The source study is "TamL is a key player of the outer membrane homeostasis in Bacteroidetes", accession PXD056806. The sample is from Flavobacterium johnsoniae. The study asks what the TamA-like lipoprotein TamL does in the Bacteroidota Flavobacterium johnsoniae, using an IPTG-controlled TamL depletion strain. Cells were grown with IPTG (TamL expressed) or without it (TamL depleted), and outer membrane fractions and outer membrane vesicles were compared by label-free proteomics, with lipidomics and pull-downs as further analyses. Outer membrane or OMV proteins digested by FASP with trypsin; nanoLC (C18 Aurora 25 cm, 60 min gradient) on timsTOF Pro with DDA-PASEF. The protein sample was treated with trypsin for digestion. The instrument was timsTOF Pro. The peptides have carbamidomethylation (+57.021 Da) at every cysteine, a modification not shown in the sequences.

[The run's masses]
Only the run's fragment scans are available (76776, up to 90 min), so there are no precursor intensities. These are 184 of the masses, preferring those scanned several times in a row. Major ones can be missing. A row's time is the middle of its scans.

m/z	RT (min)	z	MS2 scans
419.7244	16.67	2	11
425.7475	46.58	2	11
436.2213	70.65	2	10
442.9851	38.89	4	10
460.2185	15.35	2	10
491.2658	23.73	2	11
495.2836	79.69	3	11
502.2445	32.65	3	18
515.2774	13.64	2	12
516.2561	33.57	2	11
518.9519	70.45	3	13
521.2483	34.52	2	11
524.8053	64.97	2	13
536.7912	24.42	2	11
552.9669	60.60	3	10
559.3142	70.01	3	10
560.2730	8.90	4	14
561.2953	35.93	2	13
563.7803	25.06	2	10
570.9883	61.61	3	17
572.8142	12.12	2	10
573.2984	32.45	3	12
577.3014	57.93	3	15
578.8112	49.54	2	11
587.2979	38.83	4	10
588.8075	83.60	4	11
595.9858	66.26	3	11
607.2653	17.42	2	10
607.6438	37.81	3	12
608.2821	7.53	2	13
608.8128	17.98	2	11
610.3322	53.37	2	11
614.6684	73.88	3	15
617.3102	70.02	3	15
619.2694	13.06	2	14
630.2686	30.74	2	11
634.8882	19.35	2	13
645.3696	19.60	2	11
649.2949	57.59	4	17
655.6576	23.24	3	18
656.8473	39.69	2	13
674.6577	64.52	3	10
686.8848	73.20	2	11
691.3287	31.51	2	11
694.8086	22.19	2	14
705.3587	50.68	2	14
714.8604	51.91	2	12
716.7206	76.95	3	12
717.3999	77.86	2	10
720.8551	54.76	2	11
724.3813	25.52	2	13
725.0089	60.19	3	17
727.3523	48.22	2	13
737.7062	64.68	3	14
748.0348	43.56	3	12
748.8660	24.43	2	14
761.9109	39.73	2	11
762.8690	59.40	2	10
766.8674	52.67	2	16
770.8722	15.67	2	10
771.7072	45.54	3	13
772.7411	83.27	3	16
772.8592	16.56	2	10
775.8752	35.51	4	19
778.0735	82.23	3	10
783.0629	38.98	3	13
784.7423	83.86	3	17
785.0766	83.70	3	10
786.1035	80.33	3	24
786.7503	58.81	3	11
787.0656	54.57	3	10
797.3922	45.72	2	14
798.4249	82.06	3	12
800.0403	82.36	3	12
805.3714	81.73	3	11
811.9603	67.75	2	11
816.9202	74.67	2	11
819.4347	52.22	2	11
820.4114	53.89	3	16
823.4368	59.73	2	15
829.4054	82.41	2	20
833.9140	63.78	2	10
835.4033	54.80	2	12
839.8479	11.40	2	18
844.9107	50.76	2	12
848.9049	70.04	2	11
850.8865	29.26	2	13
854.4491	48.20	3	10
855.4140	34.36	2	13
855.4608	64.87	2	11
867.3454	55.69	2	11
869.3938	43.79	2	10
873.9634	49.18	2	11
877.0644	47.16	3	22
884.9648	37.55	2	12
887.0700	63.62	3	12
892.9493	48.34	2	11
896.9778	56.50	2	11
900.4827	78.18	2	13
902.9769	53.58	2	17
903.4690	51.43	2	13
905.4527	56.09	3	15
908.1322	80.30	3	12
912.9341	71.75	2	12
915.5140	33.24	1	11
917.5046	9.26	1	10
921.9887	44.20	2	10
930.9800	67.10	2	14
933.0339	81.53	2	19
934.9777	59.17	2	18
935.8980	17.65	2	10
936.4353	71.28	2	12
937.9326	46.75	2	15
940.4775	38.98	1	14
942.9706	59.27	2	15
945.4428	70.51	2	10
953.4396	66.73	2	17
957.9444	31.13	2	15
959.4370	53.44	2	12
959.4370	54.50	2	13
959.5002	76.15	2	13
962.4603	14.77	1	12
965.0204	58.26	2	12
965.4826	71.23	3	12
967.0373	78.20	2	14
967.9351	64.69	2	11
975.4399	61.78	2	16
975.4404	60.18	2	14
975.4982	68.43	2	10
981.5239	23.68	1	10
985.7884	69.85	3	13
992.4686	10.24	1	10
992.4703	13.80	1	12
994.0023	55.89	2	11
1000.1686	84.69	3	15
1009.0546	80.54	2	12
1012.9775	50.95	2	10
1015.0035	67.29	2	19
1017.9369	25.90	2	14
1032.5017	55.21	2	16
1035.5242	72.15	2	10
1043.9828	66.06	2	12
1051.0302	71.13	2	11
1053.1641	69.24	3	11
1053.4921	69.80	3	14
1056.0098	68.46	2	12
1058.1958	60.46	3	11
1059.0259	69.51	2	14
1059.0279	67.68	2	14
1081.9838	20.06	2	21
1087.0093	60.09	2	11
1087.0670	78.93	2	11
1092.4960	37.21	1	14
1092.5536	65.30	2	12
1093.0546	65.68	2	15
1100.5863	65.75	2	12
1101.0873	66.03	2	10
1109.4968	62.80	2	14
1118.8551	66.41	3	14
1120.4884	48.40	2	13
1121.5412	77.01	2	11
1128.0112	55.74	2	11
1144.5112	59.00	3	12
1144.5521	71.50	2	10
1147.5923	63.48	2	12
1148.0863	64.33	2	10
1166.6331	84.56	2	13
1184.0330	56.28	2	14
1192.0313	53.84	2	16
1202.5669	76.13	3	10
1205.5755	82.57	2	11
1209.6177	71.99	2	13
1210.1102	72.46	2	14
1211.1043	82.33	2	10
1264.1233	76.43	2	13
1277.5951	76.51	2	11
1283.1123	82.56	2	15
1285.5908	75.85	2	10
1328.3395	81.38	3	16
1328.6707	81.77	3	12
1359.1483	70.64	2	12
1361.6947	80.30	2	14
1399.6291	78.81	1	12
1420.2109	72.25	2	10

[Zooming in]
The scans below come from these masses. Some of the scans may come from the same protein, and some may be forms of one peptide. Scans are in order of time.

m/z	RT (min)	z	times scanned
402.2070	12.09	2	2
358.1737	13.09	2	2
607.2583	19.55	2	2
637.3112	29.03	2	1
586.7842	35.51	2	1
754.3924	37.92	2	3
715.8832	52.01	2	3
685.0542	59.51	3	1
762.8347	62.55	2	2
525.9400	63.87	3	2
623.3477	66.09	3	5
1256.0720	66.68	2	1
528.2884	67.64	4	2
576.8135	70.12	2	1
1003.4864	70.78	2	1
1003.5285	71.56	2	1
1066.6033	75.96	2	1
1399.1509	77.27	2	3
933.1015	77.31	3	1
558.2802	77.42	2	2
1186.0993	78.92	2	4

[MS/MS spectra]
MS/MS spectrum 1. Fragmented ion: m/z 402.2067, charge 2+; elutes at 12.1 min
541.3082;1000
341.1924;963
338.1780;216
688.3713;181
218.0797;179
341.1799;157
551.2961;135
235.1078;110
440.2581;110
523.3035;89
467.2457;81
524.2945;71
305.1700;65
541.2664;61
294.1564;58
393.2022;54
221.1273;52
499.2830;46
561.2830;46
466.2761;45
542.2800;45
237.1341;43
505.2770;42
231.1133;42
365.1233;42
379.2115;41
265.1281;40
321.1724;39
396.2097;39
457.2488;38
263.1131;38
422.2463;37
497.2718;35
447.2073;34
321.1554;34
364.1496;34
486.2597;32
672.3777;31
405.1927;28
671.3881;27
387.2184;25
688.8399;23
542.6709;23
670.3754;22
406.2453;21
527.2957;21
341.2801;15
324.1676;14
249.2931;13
Proposed sequence: no confident match

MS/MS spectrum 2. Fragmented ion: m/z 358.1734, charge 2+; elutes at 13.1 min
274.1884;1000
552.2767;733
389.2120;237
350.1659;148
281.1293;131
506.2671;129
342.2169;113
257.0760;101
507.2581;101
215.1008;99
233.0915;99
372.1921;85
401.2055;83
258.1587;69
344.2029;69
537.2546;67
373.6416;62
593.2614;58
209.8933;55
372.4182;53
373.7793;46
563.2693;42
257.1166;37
Proposed sequence: none found

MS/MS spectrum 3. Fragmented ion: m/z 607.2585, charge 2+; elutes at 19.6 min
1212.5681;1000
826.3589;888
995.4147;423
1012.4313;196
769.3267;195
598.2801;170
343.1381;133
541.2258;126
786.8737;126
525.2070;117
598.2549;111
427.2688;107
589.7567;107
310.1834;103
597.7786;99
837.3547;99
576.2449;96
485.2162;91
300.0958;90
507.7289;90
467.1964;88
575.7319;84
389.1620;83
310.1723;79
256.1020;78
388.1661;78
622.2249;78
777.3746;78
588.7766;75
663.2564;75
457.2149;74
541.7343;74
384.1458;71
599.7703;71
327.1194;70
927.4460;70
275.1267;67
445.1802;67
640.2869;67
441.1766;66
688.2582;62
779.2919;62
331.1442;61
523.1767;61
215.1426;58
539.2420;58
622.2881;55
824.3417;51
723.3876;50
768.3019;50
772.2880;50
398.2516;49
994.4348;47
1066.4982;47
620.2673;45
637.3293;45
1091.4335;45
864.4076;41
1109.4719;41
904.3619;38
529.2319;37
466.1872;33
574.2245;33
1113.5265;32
Proposed sequence: NSWGETNDYK (confidence 0.99)
Ion assignments:
ion	m/z
y2	310.1723
b3	388.1661
b4	445.1802
y4	539.2420
y9-H2O++	541.2258
y9-NH3++	541.7343
b5	574.2245
prec-H2O++	598.2549
y5-H2O	622.2881
y5	640.2869
y6	769.3267
b7-NH3	772.2880
y7	826.3589
y8-H2O	994.4348
y8-NH3	995.4147
y8	1012.4313

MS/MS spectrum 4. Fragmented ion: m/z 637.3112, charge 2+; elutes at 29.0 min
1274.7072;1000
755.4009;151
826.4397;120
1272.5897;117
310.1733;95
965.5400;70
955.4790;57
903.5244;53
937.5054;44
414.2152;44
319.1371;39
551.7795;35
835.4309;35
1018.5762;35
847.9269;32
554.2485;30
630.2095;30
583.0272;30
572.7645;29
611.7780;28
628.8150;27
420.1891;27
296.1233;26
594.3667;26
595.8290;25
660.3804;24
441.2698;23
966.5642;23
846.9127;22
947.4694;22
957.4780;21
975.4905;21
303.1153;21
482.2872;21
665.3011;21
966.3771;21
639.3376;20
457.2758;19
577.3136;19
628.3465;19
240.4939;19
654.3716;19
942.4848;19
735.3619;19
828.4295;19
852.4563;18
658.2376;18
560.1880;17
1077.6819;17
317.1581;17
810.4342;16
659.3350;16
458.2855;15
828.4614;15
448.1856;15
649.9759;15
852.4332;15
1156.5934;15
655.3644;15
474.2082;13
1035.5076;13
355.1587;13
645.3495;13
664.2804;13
Proposed sequence: NGFEAPNSPNVK (confidence 0.90)
Ion assignments:
ion	m/z
b3	319.1371
a4	420.1891
b4	448.1856
y4	457.2758
y10++	551.7795
y7	755.4009
y8	826.4397
y9	955.4790

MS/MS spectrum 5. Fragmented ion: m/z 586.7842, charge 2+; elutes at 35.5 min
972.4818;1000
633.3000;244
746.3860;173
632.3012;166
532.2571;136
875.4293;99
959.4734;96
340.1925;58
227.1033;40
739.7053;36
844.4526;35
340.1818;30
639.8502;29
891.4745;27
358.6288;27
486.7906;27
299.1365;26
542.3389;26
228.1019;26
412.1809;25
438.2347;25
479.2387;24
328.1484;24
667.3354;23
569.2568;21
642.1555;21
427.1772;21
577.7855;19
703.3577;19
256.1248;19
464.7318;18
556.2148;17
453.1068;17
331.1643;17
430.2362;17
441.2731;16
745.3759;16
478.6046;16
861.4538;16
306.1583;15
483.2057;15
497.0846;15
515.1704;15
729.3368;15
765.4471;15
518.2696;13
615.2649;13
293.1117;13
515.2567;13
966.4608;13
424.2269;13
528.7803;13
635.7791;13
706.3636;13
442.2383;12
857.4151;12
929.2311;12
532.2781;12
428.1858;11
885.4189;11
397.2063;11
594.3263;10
Proposed sequence: AEPEITPEMR (confidence 0.99)
Ion assignments:
ion	m/z
EP internal	227.1033
y2	306.1583
TPE internal	328.1484
b4	427.1772
y4	532.2571
prec-H2O++	577.7855
y5	633.3000
y6	746.3860
y7-H2O	857.4151
y7	875.4293
y8	972.4818

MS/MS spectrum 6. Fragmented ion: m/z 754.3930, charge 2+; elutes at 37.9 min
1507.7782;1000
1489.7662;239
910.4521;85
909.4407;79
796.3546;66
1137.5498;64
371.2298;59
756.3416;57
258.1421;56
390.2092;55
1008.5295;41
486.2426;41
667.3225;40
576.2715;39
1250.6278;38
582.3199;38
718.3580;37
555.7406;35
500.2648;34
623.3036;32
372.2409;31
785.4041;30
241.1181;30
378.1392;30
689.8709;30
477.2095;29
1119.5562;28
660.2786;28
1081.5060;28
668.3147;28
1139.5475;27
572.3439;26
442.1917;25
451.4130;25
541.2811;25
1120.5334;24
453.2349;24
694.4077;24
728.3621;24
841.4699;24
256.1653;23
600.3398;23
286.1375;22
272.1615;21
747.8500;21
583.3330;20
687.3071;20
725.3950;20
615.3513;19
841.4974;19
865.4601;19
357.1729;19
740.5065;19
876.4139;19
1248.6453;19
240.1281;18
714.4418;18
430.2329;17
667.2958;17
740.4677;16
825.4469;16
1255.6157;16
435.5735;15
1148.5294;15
Proposed sequence: EKIEVLENYQSR (confidence 0.99)
Ion assignments:
ion	m/z
b2-NH3	241.1181
b2	258.1421
b3	371.2298
y3	390.2092
b4	500.2648
b5-NH3	582.3199
y5	667.3225
y11++	689.8709
b6-H2O	694.4077
y6	796.3546
b7	841.4699
y7	909.4407
y7 M+1	910.4521
y8	1008.5295
y9-H2O	1119.5562
y9-NH3	1120.5334
y9	1137.5498
y10	1250.6278
prec	1507.7782

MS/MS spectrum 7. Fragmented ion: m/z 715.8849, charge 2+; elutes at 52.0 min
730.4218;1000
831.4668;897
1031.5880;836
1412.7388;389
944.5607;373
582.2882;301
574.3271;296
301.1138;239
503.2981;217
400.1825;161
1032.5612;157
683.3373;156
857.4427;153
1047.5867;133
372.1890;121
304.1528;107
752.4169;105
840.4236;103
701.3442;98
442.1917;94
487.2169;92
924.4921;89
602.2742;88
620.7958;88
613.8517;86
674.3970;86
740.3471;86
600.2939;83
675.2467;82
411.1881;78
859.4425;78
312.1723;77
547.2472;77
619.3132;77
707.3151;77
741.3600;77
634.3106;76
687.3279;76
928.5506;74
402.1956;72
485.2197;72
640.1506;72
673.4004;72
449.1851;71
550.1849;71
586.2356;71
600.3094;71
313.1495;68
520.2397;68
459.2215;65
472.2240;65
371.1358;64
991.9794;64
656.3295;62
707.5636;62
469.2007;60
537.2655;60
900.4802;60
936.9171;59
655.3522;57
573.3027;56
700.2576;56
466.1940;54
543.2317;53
Proposed sequence: M(ox)PIEITVGAIENK (confidence 0.85); alternatively other (confidence 0.15)
Ion assignments:
ion	m/z
y3-H2O	372.1890
b4	487.2169
y5	574.3271
b5-H2O	582.2882
b5	600.3094
b6-H2O	683.3373
b6	701.3442
y7	730.4218
y8	831.4668
b8	857.4427
y9	944.5607

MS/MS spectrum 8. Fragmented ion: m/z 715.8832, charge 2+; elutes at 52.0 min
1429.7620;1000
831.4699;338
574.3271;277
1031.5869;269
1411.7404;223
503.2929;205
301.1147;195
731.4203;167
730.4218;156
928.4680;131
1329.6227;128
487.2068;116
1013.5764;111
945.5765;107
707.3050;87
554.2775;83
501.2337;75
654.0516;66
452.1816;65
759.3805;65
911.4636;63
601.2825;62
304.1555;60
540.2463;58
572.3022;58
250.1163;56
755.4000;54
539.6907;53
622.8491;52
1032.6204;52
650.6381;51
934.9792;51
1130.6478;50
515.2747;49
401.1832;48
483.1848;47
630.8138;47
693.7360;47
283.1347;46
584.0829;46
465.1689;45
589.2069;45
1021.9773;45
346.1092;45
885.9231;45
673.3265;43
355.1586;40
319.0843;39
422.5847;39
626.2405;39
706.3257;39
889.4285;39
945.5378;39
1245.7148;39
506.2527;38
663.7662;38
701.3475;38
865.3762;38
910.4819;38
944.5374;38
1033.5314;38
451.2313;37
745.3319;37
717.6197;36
Same precursor as scan 7 and at about the same time. Shared peaks include scan 7's b6, y5, y7 and y8.
Proposed sequence: M(ox)PIEITVGAIENK (confidence 0.90)
Ion assignments:
ion	m/z
y5	574.3271
b6	701.3475
y7	730.4218
y8	831.4699
b9-H2O	910.4819
b9	928.4680
y9	944.5374
y9 M+1	945.5378

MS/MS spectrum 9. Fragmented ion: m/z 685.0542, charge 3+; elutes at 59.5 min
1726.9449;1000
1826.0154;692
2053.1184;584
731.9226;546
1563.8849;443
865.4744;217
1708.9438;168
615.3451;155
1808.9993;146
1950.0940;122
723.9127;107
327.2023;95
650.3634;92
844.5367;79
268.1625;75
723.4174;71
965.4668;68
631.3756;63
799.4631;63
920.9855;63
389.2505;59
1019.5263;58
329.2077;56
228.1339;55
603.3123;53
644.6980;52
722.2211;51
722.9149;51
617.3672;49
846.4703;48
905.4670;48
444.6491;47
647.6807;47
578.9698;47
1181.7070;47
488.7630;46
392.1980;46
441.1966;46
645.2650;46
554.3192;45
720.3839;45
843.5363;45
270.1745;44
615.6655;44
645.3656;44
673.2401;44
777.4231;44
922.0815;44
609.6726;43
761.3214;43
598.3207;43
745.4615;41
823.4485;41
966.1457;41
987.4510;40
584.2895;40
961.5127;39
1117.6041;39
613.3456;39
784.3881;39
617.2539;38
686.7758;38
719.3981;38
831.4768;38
Proposed sequence: NLVYTPNAHTVVIELGKGK (confidence 0.90)
Ion assignments:
ion	m/z
b2	228.1339
b3	327.2023
y4	389.2505
y12-H2O++	617.3672
y6	631.3756
y14-H2O++	722.9149
y14-H2O++ M+1	723.4174
y14-H2O++ M+2	723.9127
y14++	731.9226
y8	843.5363
y15	1563.8849
y16-H2O	1708.9438
y16	1726.9449
y17-NH3	1808.9993
y17	1826.0154

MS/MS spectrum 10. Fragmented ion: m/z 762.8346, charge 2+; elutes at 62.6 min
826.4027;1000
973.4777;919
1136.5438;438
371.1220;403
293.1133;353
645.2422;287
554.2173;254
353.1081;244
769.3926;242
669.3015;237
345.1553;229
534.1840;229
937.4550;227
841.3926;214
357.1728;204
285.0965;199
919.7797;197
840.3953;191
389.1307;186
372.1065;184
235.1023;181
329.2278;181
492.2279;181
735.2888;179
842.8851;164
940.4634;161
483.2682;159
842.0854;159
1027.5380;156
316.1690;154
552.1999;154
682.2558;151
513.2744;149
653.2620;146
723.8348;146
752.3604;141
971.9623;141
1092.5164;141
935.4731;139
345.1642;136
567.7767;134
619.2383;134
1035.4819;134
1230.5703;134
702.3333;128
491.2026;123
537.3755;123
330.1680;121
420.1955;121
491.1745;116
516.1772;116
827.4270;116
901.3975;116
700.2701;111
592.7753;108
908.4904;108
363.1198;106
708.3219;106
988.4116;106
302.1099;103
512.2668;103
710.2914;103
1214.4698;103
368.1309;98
Proposed sequence: DGSEYFGPYTNFK (confidence 0.90)
Ion assignments:
ion	m/z
b4-H2O	371.1220
b4	389.1307
b5-H2O	534.1840
b5	552.1999
y6-NH3	752.3604
y6	769.3926
y7	826.4027
y8	973.4777
y9	1136.5438
b11-NH3	1214.4698

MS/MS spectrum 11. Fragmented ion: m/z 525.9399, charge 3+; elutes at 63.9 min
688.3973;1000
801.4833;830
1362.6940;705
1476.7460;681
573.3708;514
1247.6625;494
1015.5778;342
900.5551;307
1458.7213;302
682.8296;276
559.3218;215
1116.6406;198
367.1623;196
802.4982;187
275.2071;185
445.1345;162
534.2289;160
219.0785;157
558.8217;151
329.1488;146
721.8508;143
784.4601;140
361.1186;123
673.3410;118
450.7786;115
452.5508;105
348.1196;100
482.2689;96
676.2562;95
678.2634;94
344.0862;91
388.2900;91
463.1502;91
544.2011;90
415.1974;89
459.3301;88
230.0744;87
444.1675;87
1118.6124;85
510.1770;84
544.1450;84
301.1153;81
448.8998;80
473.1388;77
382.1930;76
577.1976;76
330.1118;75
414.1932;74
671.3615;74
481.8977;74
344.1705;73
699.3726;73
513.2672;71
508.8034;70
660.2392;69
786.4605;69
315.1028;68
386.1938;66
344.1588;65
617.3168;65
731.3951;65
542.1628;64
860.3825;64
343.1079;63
Proposed sequence: VNDMTDVIDNALKK (confidence 0.99)
Ion assignments:
ion	m/z
y2	275.2071
DNA internal	301.1153
b3	329.1488
DMT-H2O internal	330.1118
DMT internal	348.1196
NDM internal	361.1186
y3	388.2900
y8++	450.7786
y4	459.3301
DMTD internal	463.1502
b5-NH3	544.2011
y10++	558.8217
y5	573.3708
y6-NH3	671.3615
y12-NH3++	673.3410
b6	676.2562
y6	688.3973
y7-NH3	784.4601
y7	801.4833
y8	900.5551
y9	1015.5778
y10	1116.6406
y11	1247.6625
y12	1362.6940
y13-H2O	1458.7213
y13	1476.7460

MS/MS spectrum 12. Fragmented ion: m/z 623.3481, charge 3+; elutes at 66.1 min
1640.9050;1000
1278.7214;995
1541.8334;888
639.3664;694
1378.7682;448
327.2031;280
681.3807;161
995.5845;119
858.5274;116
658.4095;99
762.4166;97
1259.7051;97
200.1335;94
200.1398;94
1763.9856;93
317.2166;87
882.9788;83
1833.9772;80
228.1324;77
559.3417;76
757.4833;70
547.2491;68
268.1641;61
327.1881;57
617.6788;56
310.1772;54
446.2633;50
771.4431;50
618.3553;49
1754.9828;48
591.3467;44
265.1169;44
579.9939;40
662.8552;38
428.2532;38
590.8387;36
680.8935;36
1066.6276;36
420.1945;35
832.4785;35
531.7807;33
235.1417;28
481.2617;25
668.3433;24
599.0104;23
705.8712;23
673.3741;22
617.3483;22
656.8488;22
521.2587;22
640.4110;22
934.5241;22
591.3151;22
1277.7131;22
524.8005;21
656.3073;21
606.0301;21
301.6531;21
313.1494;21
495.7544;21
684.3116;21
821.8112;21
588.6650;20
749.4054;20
Against scan 9, this peptide measures about 185.12 Da lighter. The peaks in common include that scan's b2 and b3. Moved by the same mass, divided by the ion's charge: scan 9's y6 to 446.2633 (y4 here), y8 to 658.4095 (y6 here), y14++ to 639.3664 (y12++ here), y15 to 1378.7682 (y13 here), y16 to 1541.8334 (y14 here).
Proposed sequence: NLVYTPNAHTVVIELGK (confidence 0.99)
Ion assignments:
ion	m/z
a2	200.1398
b2	228.1324
YT internal	265.1169
b3-NH3	310.1772
TPN internal	313.1494
y3	317.2166
b3	327.2031
y4-H2O	428.2532
y4	446.2633
y5	559.3417
y11++	590.8387
b5	591.3151
prec-H2O+++	617.3483
prec-NH3+++	617.6788
y12++	639.3664
y6-H2O	640.4110
y6	658.4095
y13-H2O++	680.8935
y13-NH3++	681.3807
y7	757.4833
y14-H2O++	762.4166
y8	858.5274
prec++	934.5241
y9	995.5845
y10	1066.6276
y12-H2O	1259.7051
y12	1277.7131
y13	1378.7682
y14	1541.8334
y15	1640.9050

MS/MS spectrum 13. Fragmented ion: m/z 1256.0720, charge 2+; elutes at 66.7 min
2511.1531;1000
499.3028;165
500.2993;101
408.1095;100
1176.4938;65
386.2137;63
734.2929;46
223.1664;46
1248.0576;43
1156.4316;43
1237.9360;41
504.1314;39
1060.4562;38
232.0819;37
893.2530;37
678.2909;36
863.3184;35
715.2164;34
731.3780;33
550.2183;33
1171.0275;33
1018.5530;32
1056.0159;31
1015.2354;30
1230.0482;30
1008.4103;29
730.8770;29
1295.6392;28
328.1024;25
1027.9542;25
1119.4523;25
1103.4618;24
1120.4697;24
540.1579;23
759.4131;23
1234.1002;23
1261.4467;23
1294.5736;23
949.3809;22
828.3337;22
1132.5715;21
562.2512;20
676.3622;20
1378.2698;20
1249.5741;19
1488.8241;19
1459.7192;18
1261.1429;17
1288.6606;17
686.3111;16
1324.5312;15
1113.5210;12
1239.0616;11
Proposed sequence: VADYNNGEGAQPYDEEFILPNR (confidence 0.90)
Ion assignments:
ion	m/z
y3	386.2137
y4	499.3028
y19++	1113.5210
y9	1132.5715
y20++	1171.0275
y10	1295.6392
prec	2511.1531

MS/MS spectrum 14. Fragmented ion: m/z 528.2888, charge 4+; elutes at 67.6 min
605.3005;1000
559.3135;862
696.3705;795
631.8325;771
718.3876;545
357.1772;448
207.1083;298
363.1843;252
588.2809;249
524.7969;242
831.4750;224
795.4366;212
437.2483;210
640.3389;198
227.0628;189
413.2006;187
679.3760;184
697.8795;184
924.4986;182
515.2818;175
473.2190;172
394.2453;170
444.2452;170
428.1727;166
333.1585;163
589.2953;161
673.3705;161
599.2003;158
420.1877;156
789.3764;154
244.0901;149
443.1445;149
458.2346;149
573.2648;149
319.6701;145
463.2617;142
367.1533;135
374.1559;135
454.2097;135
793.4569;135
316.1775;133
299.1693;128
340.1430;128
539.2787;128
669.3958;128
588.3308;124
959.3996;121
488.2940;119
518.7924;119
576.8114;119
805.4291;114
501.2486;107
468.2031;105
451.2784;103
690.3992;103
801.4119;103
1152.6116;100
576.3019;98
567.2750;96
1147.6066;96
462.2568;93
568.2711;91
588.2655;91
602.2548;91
Proposed sequence: GKSFNAILQDIQVHPVTDK (confidence 0.99)
Ion assignments:
ion	m/z
NAI internal	299.1693
FNA internal	333.1585
LQD internal	357.1772
y3	363.1843
PVTD internal	413.2006
SFNA internal	420.1877
y4-H2O	444.2452
y4	462.2568
y9++	518.7924
y5	559.3135
y10++	576.3019
b6-NH3	588.2809
b6	605.3005
y11-NH3++	631.8325
y11++	640.3389
y6	696.3705
b7	718.3876
y7	795.4366
b8	831.4750

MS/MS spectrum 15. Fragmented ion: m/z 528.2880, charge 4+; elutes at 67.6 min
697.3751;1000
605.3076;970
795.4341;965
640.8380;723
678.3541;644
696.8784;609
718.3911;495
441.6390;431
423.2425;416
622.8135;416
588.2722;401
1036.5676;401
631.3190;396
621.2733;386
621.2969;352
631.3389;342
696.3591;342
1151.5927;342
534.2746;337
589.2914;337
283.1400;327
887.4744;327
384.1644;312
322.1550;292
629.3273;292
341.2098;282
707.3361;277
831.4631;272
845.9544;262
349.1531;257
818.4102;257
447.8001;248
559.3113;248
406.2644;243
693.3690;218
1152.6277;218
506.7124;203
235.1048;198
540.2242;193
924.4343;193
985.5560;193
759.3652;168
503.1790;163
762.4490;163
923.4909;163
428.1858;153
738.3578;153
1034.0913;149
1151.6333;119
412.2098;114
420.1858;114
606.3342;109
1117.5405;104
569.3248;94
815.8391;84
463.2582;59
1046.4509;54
The same precursor as scan 14 and at about the same time. Shared peaks include that scan's b6, b7, b8, y5, y6 and y7.
Proposed sequence: GKSFNAILQDIQVHPVTDK (confidence 0.99)
Ion assignments:
ion	m/z
SFNA internal	420.1858
b5	534.2746
y5	559.3113
b6-NH3	588.2722
b6	605.3076
y11-H2O++	631.3389
y6-H2O	678.3541
y6	696.3591
y12++	696.8784
y12++ M+1	697.3751
b7	718.3911
y7	795.4341
b8	831.4631
y15++	845.9544
y8	923.4909
y9	1036.5676
y10	1151.5927

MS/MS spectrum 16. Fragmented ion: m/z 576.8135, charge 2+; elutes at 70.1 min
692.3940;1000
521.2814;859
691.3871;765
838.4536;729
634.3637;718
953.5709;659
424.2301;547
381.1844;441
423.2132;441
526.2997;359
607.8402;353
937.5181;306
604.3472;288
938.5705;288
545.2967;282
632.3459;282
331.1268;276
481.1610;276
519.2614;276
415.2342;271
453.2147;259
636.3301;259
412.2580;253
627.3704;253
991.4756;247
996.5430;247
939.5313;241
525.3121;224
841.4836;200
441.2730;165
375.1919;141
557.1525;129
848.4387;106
Proposed sequence: TNVFGIGAFAR (confidence 0.99)
Ion assignments:
ion	m/z
b5	519.2614
y5	521.2814
a6	604.3472
b6	632.3459
y6	634.3637
y7	691.3871
y8	838.4536
y9	937.5181

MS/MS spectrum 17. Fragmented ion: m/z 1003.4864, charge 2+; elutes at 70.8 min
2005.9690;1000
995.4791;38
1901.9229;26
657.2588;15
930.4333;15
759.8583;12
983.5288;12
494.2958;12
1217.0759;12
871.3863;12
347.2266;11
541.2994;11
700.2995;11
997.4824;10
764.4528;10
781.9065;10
Proposed sequence: NSWGETNDYKGFLFVTK (confidence 0.90)
Ion assignments:
ion	m/z
y3	347.2266
y4	494.2958
b6-H2O	657.2588
b12++	700.2995
b15-NH3++	871.3863
b16++	930.4333
prec	2005.9690

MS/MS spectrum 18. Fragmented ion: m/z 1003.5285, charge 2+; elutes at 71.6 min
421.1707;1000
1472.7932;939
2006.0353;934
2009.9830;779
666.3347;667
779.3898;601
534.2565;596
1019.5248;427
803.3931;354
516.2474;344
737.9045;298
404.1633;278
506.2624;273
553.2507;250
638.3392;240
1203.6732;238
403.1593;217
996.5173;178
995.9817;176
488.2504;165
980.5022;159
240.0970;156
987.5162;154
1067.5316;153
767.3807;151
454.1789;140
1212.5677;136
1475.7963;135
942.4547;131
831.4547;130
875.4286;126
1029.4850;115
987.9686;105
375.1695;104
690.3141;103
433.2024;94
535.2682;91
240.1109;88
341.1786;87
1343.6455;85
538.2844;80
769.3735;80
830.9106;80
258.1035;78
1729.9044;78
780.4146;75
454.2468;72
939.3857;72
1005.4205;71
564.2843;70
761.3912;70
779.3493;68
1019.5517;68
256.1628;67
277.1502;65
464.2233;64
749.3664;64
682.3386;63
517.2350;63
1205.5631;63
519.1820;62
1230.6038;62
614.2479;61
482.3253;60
Proposed sequence: EQYIPTAAISTNGAELLSK (confidence 0.90)
Ion assignments:
ion	m/z
b2-H2O	240.0970
AAI internal	256.1628
b2	258.1035
PTAA internal	341.1786
b3-H2O	403.1593
b3	421.1707
a4	506.2624
b4-H2O	516.2474
b4-NH3	517.2350
b4	534.2565
b7	803.3931
y8	831.4547
b9	987.5162
y10	1019.5248
y12	1203.6732
y15	1472.7932
prec	2006.0353

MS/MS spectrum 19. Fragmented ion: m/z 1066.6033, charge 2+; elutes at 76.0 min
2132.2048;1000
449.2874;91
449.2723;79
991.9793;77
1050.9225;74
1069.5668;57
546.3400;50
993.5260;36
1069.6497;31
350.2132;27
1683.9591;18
Proposed sequence: HIVVPTETDALLLENNLIK (confidence 0.60); alternatively other (confidence 0.40)
Ion assignments:
ion	m/z
b3	350.2132
b4	449.2874
b5	546.3400
y9	1069.6497
prec	2132.2048

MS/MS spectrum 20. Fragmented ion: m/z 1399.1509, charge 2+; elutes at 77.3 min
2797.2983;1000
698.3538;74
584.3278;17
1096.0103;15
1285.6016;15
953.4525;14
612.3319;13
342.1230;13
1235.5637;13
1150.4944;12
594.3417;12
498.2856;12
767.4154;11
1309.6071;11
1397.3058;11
Proposed sequence: EVVGINPDEYIEMSSFTTSPYYQK (confidence 0.60); alternatively other (confidence 0.40)
Ion assignments:
ion	m/z
b5	498.2856
b6	612.3319
y5	698.3538
b9	953.4525
y19++	1150.4944
y21++	1235.5637

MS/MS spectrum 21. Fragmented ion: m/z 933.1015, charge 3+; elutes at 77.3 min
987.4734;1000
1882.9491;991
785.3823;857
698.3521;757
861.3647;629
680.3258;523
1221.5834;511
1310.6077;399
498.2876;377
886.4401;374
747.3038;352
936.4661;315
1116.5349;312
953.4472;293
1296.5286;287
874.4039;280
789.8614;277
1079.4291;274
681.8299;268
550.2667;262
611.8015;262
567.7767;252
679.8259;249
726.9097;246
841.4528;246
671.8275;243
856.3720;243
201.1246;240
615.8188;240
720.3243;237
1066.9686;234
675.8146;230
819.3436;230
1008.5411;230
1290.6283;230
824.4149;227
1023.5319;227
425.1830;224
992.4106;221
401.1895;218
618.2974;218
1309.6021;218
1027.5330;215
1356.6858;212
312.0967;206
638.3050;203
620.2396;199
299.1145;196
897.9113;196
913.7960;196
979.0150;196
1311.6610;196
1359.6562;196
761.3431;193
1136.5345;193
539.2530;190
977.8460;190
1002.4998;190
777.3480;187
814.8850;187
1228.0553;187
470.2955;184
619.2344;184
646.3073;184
Proposed sequence: EVVGINPDEYIEMSSFTTSPYYQK (confidence 0.90)
Ion assignments:
ion	m/z
a2	201.1246
a5	470.2955
b5	498.2876
y9++	567.7767
y11-NH3++	646.3073
y5	698.3521
y12++	720.3243
y6	785.3823
b8	824.4149
y7	886.4401
b9	953.4472
y8	987.4734
b10	1116.5349
y10	1221.5834

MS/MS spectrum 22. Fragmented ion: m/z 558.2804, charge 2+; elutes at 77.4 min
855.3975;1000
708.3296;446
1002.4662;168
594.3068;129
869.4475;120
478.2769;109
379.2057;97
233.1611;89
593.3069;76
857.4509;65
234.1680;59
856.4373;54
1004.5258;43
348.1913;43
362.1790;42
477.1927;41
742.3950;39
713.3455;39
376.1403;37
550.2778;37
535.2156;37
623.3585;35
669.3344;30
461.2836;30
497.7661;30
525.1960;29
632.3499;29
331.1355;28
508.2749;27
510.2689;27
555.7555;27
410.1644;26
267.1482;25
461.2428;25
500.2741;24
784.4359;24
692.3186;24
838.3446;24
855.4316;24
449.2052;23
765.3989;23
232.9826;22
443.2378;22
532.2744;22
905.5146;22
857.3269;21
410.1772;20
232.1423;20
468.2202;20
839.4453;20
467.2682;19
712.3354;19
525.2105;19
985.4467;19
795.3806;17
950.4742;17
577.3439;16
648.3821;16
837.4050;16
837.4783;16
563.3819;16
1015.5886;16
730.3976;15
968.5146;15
Proposed sequence: LFFDDVFGR (confidence 0.99)
Ion assignments:
ion	m/z
y2	232.1423
a2	233.1611
y3-NH3	362.1790
y3	379.2057
y4	478.2769
FFDD internal	525.1960
y5	593.3069
y6	708.3296
y7	855.3975
y8-NH3	985.4467
y8	1002.4662

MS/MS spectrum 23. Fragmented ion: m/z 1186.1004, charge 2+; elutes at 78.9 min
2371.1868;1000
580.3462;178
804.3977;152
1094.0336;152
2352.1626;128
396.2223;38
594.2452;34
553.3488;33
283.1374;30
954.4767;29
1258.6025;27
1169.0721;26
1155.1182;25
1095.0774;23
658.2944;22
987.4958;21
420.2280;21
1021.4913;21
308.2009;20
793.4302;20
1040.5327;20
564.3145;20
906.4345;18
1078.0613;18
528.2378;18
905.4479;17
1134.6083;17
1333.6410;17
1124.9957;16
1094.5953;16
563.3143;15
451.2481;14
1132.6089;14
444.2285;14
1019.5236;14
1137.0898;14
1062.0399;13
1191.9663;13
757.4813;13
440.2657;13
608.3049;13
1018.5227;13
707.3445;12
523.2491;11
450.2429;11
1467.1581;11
Proposed sequence: ALPANLPDFVEADITPLEM(ox)GNK (confidence 0.90)
Ion assignments:
ion	m/z
b5-NH3	450.2429
b6-NH3	563.3143
b6	580.3462
y5	594.2452
PANLPD internal	608.3049
y6	707.3445
y7	804.3977
y8	905.4479
y9	1018.5227
y9 M+1	1019.5236
y20-CH4SO++	1062.0399
y20++	1094.0336
y12	1333.6410
prec	2371.1868

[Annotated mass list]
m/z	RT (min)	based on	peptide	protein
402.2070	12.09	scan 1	not assigned	-
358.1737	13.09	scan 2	not assigned	-
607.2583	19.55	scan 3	NSWGETNDYK	Aminopeptidase (A0A1M6Q3V5)
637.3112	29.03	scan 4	NGFEAPNSPNVK	Beta-1,3-glucanase-like protein (A5FNI7)
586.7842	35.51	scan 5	AEPEITPEMR	Aminopeptidase (A0A1M6Q3V5)
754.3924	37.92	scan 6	EKIEVLENYQSR	uvrC
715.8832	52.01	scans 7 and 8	M(ox)PIEITVGAIENK	HlyD family secretion protein (A0A1M5G416)
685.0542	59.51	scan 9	NLVYTPNAHTVVIELGKGK	rplY
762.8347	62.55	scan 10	DGSEYFGPYTNFK	uvrC
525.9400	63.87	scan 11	VNDMTDVIDNALKK	Aminopeptidase (A0A1M6Q3V5)
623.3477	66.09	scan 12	NLVYTPNAHTVVIELGK	rplY
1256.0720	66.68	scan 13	VADYNNGEGAQPYDEEFILPNR	Beta-1,3-glucanase-like protein (A5FNI7)
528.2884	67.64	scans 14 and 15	GKSFNAILQDIQVHPVTDK	rplY
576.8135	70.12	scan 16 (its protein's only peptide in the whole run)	TNVFGIGAFAR	Outer membrane protein beta-barrel domain-containing protein (A0A1M5RVG9) (rests on one peptide)
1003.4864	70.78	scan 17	NSWGETNDYKGFLFVTK	Aminopeptidase (A0A1M6Q3V5)
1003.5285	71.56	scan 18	EQYIPTAAISTNGAELLSK	Carboxypeptidase Q (A5FE42)
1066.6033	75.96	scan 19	HIVVPTETDALLLENNLIK (uncertain)	uvrC, if the peptide is right
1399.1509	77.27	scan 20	EVVGINPDEYIEMSSFTTSPYYQK (uncertain)	Aminopeptidase (A0A1M6Q3V5), if the peptide is right
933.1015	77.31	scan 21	EVVGINPDEYIEMSSFTTSPYYQK	Aminopeptidase (A0A1M6Q3V5)
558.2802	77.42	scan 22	LFFDDVFGR	Heat shock protein Hsp20 (A5FBJ9)
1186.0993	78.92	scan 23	ALPANLPDFVEADITPLEM(ox)GNK	rplY

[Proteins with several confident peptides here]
- Scans 3, 5, 11, 17 and 21: 5 peptides of Aminopeptidase (SAMN05444388_101787, A0A1M6Q3V5). These scans cover residues 211-234, 253-266, 312-321 and 355-371 of its 398 residues. Scan 20 may belong here too.
- Scans 4 and 13: 2 peptides of Beta-1,3-glucanase-like protein (Fjoh_0200, A5FNI7). These scans cover residues 650-661 and 694-715 of its 726 residues.
- Scans 6 and 10: 2 peptides of UvrABC system protein C (uvrC, A5FM03). These scans cover residues 123-135 and 234-245 of its 597 residues. Scan 19 may belong here too.
- Scans 9, 12, 14, 15 and 23: 4 peptides of Large ribosomal subunit protein bL25 (rplY, A5FKV4). These scans cover residues 50-85 and 132-153 of its 203 residues.